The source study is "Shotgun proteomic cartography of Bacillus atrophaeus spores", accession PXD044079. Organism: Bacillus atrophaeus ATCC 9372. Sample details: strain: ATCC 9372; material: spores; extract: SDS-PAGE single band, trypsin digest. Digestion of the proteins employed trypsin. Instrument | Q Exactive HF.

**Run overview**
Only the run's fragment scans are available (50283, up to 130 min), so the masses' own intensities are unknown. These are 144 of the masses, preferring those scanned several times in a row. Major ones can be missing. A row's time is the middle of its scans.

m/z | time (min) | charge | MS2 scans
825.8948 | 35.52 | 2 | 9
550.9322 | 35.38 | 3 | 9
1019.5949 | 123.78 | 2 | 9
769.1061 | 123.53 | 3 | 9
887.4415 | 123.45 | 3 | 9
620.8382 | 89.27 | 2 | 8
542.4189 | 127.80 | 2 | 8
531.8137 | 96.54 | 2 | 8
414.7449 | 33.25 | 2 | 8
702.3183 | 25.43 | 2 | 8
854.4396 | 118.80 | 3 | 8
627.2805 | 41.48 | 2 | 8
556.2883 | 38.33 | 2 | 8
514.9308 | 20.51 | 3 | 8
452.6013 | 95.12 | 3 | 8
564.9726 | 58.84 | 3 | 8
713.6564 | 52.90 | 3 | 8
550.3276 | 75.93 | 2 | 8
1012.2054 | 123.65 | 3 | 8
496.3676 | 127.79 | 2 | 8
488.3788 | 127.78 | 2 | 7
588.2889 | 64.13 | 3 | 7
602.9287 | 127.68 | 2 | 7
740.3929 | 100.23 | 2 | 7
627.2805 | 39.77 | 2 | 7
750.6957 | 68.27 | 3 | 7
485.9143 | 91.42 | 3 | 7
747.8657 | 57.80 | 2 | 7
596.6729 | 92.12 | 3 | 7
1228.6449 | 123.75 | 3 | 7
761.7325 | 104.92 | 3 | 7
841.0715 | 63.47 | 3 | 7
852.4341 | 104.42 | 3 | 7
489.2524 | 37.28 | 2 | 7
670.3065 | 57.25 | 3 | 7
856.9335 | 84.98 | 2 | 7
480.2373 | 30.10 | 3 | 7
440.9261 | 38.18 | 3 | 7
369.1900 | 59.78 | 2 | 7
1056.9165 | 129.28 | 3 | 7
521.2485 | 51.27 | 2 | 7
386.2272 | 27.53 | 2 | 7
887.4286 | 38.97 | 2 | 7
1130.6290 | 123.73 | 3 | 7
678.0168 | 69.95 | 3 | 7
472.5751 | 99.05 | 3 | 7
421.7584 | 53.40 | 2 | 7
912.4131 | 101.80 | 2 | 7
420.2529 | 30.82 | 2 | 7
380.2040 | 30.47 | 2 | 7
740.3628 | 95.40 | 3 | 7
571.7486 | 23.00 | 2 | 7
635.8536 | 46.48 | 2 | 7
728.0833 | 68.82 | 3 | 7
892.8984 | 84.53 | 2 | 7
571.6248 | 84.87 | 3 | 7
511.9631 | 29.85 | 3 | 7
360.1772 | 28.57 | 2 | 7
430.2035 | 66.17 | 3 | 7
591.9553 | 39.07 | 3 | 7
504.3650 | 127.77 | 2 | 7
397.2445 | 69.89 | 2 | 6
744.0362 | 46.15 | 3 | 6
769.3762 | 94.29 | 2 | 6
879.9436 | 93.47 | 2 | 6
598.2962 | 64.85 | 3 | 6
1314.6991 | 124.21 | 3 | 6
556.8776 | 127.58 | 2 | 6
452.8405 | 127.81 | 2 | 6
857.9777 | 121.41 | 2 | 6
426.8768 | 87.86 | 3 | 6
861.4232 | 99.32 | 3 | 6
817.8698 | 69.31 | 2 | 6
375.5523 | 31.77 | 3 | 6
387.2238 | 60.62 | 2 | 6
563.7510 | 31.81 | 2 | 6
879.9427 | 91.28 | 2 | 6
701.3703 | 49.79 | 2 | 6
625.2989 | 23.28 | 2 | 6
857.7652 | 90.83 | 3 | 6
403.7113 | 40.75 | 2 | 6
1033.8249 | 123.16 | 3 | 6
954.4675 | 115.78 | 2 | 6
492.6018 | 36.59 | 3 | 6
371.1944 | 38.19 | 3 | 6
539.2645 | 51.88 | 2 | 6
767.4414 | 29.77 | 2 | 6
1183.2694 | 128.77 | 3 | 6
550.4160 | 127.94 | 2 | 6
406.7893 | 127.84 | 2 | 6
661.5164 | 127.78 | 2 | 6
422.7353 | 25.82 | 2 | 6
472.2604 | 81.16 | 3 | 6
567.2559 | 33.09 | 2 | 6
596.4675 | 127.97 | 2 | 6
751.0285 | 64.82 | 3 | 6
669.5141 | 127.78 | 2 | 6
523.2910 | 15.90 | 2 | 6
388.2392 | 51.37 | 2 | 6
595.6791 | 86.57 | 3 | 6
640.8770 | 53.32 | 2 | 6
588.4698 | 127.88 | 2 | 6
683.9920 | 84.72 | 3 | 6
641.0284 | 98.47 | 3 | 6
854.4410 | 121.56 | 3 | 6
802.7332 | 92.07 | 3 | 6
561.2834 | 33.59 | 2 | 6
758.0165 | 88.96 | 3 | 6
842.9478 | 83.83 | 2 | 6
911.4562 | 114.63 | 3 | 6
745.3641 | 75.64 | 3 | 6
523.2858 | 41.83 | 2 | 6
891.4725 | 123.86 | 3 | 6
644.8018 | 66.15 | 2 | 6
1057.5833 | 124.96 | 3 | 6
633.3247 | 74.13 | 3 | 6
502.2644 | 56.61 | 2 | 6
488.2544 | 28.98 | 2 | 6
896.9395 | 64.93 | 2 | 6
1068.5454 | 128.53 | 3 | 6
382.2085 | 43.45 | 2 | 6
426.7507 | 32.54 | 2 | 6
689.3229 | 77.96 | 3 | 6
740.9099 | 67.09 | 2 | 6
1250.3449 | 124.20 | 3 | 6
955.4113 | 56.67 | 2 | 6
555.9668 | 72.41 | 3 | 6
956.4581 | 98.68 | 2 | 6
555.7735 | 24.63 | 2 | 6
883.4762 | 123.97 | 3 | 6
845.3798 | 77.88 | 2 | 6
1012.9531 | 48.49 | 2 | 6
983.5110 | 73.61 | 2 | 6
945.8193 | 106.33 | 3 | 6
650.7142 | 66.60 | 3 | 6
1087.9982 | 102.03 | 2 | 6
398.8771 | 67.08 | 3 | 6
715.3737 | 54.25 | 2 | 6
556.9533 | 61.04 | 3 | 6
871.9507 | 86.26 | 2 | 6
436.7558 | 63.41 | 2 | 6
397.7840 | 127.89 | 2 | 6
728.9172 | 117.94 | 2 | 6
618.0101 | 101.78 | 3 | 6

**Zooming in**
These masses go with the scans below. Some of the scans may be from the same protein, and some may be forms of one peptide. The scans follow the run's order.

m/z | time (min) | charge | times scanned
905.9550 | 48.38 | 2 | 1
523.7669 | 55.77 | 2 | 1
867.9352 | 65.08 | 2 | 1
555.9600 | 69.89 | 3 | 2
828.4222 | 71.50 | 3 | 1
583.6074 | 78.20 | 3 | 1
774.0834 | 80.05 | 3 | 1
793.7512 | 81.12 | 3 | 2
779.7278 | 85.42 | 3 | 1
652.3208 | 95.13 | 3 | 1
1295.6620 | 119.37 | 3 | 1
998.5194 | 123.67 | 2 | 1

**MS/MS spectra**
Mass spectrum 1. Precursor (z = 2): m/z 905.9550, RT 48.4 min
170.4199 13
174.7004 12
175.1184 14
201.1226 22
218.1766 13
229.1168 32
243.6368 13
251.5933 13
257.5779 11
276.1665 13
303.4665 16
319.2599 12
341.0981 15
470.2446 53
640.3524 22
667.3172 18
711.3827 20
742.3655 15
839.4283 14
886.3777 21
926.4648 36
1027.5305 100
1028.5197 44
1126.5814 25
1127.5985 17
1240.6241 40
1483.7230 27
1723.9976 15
Identified fragments: 175.12 is y1 +R | 276.17 is y2 +T | 470.24 is y4 +GH | 640.35 is y6 +GI | 711.38 is y7 +A | 926.46 is y9 +SQ | 1027.53 is y10 +T | 1126.58 is y11 +V | 1240.62 is y12 +N | 1483.72 is y14 +DQ | 742.37 is y14^2+ | 229.12 is b2 +EV | 667.32 is b6-18 | 201.12 is a2
Leading candidate: EVVDQNVTSQAGIGHTR (99%)

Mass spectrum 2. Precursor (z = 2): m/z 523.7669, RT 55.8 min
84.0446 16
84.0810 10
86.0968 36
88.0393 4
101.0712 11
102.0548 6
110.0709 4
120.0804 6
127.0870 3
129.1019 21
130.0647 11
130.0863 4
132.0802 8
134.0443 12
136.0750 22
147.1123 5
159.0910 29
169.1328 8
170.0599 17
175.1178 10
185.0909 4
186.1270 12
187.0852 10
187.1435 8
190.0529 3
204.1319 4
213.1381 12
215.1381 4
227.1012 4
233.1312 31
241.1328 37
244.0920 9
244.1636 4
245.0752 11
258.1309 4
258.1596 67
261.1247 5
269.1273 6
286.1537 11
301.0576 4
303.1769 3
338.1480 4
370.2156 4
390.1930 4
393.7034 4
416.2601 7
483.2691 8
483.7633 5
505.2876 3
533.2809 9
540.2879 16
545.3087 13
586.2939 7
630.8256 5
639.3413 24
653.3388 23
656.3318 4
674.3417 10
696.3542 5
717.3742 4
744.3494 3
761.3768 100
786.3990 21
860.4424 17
Identified fragments: 175.12 is y1 +R | 303.18 is y2 +Q | 416.26 is y3 +L | 545.31 is y4 +E | 674.34 is y5 +E | 761.38 is y6 +S | 860.44 is y7 +V | 286.15 is b2 +WV | 744.35 is b6 | 656.33 is y5-18 | 258.16 is a2 | 84.04 is imm(E-18) | 86.10 is imm(L/I) | 101.07 is imm(Q) | 102.05 is imm(E) | 159.09 is imm(W)
Leading candidate: WVSEELQR (99%)

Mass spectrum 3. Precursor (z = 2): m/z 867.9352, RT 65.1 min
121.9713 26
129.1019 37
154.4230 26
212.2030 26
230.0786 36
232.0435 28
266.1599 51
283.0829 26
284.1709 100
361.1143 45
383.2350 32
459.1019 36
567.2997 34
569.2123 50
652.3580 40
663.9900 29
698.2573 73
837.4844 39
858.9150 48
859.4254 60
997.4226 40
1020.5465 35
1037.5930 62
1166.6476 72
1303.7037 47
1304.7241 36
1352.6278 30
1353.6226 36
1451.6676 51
Identified fragments: 284.17 is y2 +HK | 383.24 is y3 +V | 837.48 is y7 | 1037.59 is y9 +SL | 1166.65 is y10 +E | 1303.70 is y11 +H | 652.36 is y11^2+ | 230.08 is b2 +ND | 361.11 is b3 +M | 569.21 is b5 +AH | 698.26 is b6 +E | 997.42 is b9 +SLV | 1352.63 is b12 +NQL | 1451.67 is b13 +V | 129.10 is y1-18 | 266.16 is y2-18 | 858.92 is p-18^2+ | 859.43 is p-17^2+ | 1353.62 is b12 isotope
Leading candidate: NDMAHESLVNQLVHK (99%)

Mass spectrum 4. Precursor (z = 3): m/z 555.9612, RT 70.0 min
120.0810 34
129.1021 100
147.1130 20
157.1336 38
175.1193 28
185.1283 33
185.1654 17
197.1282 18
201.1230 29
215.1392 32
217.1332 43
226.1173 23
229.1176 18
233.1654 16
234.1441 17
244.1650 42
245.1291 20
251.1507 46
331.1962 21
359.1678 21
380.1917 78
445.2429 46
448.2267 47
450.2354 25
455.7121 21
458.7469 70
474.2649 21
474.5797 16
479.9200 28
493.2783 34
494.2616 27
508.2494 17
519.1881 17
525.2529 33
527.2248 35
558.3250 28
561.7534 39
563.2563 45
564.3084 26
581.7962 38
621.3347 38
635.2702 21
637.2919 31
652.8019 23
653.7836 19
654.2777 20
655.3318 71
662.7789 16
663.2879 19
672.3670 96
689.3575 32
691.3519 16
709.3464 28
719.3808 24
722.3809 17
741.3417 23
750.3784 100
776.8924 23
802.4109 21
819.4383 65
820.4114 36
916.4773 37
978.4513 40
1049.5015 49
Identified fragments: 175.12 is y1 +R | 448.23 is y3 +WS | 563.26 is y4 +D | 691.35 is y5 +K | 978.45 is y8 +SAE | 1049.50 is y9 +A | 525.25 is y9^2+ | 581.80 is y10^2+ +L | 655.33 is y11^2+ +F | 719.38 is y12^2+ +K | 479.92 is y12^3+ | 776.89 is y13^2+ +D | 229.12 is b2 +ID | 201.12 is a2 | 120.08 is imm(F)
Leading candidate: IDKFLASAEKDWSR (90%)
Probable second peptide in the scan: IHEIAGEPFNINSPK (3+), giving 147.11 is y1 | 244.17 is y2 | 251.15 is b2 | 331.20 is y3 | 380.19 is b3 | 445.24 is y4 | 493.28 is b4 | 558.33 is y5 | 621.33 is b6 | 672.37 is y6 | 750.38 is b7 | 819.44 is y7

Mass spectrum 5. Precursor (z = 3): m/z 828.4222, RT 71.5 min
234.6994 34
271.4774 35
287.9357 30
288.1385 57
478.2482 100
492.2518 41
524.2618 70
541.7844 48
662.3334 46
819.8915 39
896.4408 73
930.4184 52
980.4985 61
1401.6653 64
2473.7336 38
Identified fragments: 930.42 is y8 | 896.44 is y17^2+ | 980.50 is y19^2+ +PA | 288.14 is b3 +GMV | 524.26 is b5 +VH | 492.25 is b10^2+ | 541.78 is b11^2+ +V | 662.33 is b14-18^2+
Leading candidate: GMVVHPAPGHVTGTLVNGLMAHC[Carbamidomethyl]K (90%)

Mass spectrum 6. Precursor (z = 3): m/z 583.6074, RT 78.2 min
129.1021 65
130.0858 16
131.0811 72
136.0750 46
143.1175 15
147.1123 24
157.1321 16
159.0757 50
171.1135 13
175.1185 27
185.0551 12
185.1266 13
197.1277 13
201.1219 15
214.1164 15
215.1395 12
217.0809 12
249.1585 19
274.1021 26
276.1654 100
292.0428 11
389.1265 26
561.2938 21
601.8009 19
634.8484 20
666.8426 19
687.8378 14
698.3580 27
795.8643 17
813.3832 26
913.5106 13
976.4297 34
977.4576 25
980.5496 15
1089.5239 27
Identified fragments: 175.12 is y1 +R | 276.17 is y2 +T | 561.29 is y5 +LGD | 698.36 is y6 +H | 813.38 is y7 +D | 976.43 is y8 +Y | 1089.52 is y9 +L | 601.80 is y10^2+ +I | 687.84 is y12^2+ +GD | 795.86 is y14^2+ +DT | 159.08 is b2 +SA | 274.10 is b3 +D | 131.08 is a2 | 143.12 is LG-28 internal | 171.11 is LG internal | 217.08 is DT internal | 389.13 is DTGD internal | 136.08 is imm(Y)
Leading candidate: SADTGDILYDHLGDTR (99%)

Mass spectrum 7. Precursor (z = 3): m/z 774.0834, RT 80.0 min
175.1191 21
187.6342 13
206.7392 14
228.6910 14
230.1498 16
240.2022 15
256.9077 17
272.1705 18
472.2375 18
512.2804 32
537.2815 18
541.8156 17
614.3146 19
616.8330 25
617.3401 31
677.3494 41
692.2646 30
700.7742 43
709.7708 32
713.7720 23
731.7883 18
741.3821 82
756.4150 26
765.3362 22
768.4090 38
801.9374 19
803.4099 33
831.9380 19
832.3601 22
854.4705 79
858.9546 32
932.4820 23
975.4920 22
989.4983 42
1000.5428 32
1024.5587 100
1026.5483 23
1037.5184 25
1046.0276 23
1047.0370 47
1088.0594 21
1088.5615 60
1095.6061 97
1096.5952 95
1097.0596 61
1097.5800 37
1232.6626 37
Identified fragments: 175.12 is y1 +R | 272.17 is y2 +P | 537.28 is y4 +QH | 741.38 is y6 +GF | 854.47 is y7 +L | 1024.56 is y9 +GI | 1095.61 is y10 +A | 1232.66 is y11 +H | 616.83 is y11^2+ | 989.50 is y18^2+ | 1046.03 is y19^2+ +I | 230.15 is b2 +KT | 975.49 is b9 | 1088.56 is b10 +L | 677.35 is b13^2+ +HAG | 1037.52 is y19-17^2+ | 1088.06 is y20-17^2+ | 768.41 is p-17^3+ | 617.34 is y11^2+ isotope
Leading candidate: KTIDFNGQALHAGILGFQHPR (99%)

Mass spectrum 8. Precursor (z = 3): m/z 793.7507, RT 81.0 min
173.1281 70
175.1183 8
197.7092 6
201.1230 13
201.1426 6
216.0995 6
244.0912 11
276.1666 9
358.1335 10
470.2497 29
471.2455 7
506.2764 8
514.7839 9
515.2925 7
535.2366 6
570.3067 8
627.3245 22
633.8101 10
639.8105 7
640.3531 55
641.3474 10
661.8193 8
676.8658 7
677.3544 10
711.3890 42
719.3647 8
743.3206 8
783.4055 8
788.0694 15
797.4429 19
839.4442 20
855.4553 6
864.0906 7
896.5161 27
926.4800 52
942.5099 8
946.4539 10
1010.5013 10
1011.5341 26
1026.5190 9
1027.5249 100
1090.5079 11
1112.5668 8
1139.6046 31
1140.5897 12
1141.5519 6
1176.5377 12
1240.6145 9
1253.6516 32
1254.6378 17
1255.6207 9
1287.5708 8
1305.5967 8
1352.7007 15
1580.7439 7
Against scan 1, this peptide measures about 568.33 Da heavier. The peaks in common include that scan's y1, y2, y4, y6, y7, y9, y10 and y12. Moved by the same mass: that scan's b2 to 797.44 (b7 here).
Identified fragments: 175.12 is y1 +R | 276.17 is y2 +T | 470.25 is y4 +GH | 640.35 is y6 +GI | 711.39 is y7 +A | 839.44 is y8 +Q | 926.48 is y9 +S | 1027.52 is y10 +T | 1240.61 is y12 +NV | 797.44 is b7 | 896.52 is b8 +V | 1011.53 is b9 +D | 506.28 is b9^2+ | 1139.60 is b10 +Q | 570.31 is b10^2+ | 1253.65 is b11 +N | 627.32 is b11^2+ | 1352.70 is b12 +V | 676.87 is b12^2+ | 1010.50 is y10-17 | 788.07 is p-17^3+ | 173.13 is VT-28 internal | 201.12 is VT internal | 216.10 is SQ internal | 244.09 is DQ internal | 358.13 is DQN internal
Leading candidate: IADLREVVDQNVTSQAGIGHTR (99%)

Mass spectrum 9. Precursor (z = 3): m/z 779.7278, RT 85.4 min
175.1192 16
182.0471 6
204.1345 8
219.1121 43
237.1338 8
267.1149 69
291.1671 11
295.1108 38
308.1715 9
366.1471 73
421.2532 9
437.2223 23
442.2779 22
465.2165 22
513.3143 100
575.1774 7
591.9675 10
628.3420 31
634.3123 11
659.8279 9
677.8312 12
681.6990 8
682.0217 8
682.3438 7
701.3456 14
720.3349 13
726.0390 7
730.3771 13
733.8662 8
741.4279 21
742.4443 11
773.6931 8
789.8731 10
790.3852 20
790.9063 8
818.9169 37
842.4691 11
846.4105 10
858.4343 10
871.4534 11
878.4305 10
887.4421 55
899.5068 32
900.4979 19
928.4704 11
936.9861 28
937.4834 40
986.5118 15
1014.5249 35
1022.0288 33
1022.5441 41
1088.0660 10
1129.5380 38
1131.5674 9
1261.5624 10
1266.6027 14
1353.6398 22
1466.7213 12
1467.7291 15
Identified fragments: 175.12 is y1 +R | 442.28 is y4 +PIG | 513.31 is y5 +A | 628.34 is y6 +D | 741.43 is y7 +I | 842.47 is y8 +T | 899.51 is y9 +G | 1014.52 is y10 +D | 1129.54 is y11 +D | 1266.60 is y12 +H | 1353.64 is y13 +S | 1466.72 is y14 +I | 733.87 is y14^2+ | 818.92 is y16^2+ +GI | 887.44 is y17^2+ +H | 936.99 is y18^2+ +V | 986.51 is y19^2+ +V | 1022.03 is y20^2+ +A | 295.11 is b2 +YM | 366.15 is b3 +A | 465.22 is b4 +V | 701.35 is b6 +VH | 871.45 is b8 +GI | 878.43 is y17-18^2+ | 928.47 is y18-17^2+ | 789.87 is b15-18^2+ | 846.41 is b16-18^2+ | 267.11 is a2 | 437.22 is a4 | 237.13 is VH internal | 308.17 is HGI internal | 421.25 is HGII internal | 937.48 is y18^2+ isotope | 1467.73 is y14 isotope
Leading candidate: YMAVVHGIISHDDGTIDAPIGR (99%)

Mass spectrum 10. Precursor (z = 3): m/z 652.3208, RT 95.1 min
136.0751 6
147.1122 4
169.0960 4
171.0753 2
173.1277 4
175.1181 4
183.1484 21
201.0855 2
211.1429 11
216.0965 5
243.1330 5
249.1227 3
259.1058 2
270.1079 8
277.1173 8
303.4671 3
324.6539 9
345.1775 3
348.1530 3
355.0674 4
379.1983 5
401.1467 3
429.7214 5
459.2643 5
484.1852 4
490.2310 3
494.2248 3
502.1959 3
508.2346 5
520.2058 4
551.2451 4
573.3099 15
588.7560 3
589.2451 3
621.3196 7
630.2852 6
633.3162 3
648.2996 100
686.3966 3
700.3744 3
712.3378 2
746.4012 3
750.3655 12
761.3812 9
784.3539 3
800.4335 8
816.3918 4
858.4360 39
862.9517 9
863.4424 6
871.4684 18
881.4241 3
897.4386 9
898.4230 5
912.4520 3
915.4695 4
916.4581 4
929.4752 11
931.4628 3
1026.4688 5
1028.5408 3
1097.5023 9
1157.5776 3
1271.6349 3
Identified fragments: 147.11 is y1 +K | 379.20 is y3 +MT | 494.22 is y4 +D | 551.25 is y5 +G | 648.30 is y6 +P | 324.65 is y6^2+ | 761.38 is y7 +L | 858.44 is y8 +P | 429.72 is y8^2+ | 929.48 is y9 +A | 345.18 is b3 +TDK | 508.23 is b4 +Y | 621.32 is b5 +I | 750.37 is b6 +E | 897.44 is b7 +F | 1026.47 is b8 +E | 1097.50 is b9 +A | 630.29 is y6-18 | 912.45 is y9-17 | 490.23 is b4-18 | 169.10 is AP internal | 183.15 is PL-28 internal | 201.09 is EA internal | 211.14 is PL internal | 243.13 is IE internal | 249.12 is EF-28 internal | 259.11 is EF-18 internal | 270.11 is PGD internal | 277.12 is EF internal | 348.15 is FEA internal | 401.15 is PGDM internal | 502.20 is PGDMT internal | 136.08 is imm(Y)
Leading candidate: TDKYIEFEAPLPGDMTK (99%)
Probable second peptide in the scan: TNPFRAEVLENINLNGR (3+), giving 175.12 is y1 | 216.10 is b2 | 459.26 is y4 | 573.31 is y5 | 686.40 is y6 | 800.43 is y7 | 816.39 is b7 | 915.47 is b8 | 1271.63 is b11

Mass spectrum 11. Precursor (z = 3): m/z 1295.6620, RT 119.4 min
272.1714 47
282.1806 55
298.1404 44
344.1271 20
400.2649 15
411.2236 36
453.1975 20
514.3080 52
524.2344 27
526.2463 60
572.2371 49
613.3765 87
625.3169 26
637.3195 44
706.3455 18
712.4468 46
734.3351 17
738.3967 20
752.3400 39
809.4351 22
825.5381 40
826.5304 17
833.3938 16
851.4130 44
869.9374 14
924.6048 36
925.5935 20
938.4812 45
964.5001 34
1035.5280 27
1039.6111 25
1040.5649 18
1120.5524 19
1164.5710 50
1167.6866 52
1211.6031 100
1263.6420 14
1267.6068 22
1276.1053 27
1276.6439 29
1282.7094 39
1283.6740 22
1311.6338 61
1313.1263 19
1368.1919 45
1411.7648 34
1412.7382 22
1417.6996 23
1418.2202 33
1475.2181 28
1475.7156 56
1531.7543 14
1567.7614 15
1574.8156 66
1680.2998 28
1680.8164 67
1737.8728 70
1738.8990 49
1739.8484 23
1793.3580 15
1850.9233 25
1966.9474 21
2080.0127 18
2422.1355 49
Identified fragments: 272.17 is y2 +PR | 400.26 is y3 +K | 514.31 is y4 +N | 613.38 is y5 +V | 712.45 is y6 +V | 825.54 is y7 +L | 924.60 is y8 +V | 1039.61 is y9 +D | 1167.69 is y10 +Q | 1282.71 is y11 +D | 1411.76 is y12 +E | 1574.82 is y13 +Y | 1737.87 is y14 +Y | 1211.60 is y20^2+ | 1276.11 is y21^2+ +E | 1311.63 is y22^2+ +A | 1368.19 is y23^2+ +L | 1417.70 is y24^2+ +V | 1475.22 is y25^2+ +D | 1531.75 is y26^2+ +L | 1793.36 is y31^2+ | 1267.61 is y21-17^2+ | 282.18 is b3-18 | 298.14 is PEA internal | 344.13 is PMD internal | 411.22 is PEAL internal | 453.20 is PEPE internal | 524.23 is PEPEA internal | 526.25 is PEALD internal | 572.24 is PMDLD internal | 625.32 is PEALDV internal | 637.32 is PEPEAL internal | 1475.72 is y25^2+ isotope
Leading candidate: VTVPEPEALDVLAEPMDLDIYYEDQDVLVVNKPR (99%)

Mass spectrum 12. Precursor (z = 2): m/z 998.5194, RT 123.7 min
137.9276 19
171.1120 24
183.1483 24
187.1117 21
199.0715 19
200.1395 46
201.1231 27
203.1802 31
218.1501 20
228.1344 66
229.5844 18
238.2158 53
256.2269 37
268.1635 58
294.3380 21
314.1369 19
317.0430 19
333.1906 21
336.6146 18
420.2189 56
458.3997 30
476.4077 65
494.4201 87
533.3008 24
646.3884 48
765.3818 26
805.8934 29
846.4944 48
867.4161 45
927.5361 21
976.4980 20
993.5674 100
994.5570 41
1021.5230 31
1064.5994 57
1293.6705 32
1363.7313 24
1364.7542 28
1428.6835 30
Identified fragments: none made
Leading candidate: none found

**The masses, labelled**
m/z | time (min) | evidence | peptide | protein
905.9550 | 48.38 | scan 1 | EVVDQNVTSQAGIGHTR | glmS
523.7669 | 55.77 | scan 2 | WVSEELQR | cca
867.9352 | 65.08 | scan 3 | NDMAHESLVNQLVHK | Pseudouridine synthase (A0ABM5LW04)
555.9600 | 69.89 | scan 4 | IDKFLASAEKDWSR | Pseudouridine synthase (A0ABM5LW04)
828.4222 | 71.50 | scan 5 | GMVVHPAPGHVTGTLVNGLMAHC[Carbamidomethyl]K | Pseudouridine synthase (A0ABM5LW04)
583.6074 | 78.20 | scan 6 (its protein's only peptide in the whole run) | SADTGDILYDHLGDTR | D-alanyl-D-alanine carboxypeptidase (A0ABM5LWW3) (rests on one peptide)
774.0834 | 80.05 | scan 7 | KTIDFNGQALHAGILGFQHPR | Pseudouridine synthase (A0ABM5LW04)
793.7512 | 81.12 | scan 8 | IADLREVVDQNVTSQAGIGHTR | glmS
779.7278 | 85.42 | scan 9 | YMAVVHGIISHDDGTIDAPIGR | Pseudouridine synthase (A0ABM5LW04)
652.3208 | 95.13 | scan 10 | TDKYIEFEAPLPGDMTK | Pseudouridine synthase (A0ABM5LW04)
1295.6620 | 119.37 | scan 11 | VTVPEPEALDVLAEPMDLDIYYEDQDVLVVNKPR | Pseudouridine synthase (A0ABM5LW04)
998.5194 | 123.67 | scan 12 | not assigned | -

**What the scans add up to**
- Scans 1 and 8: 2 peptides of Glutamine--fructose-6-phosphate aminotransferase [isomerizing] (glmS, A0ABM5M438). These scans cover residues 51-72 of its 600 residues.
- Scans 3, 4, 5, 7, 9, 10 and 11: 7 peptides of Pseudouridine synthase (BATR1942_05525, A0ABM5LW04). These scans cover residues 17-30, 63-120, 150-164, 170-191 and 257-294 of its 303 residues.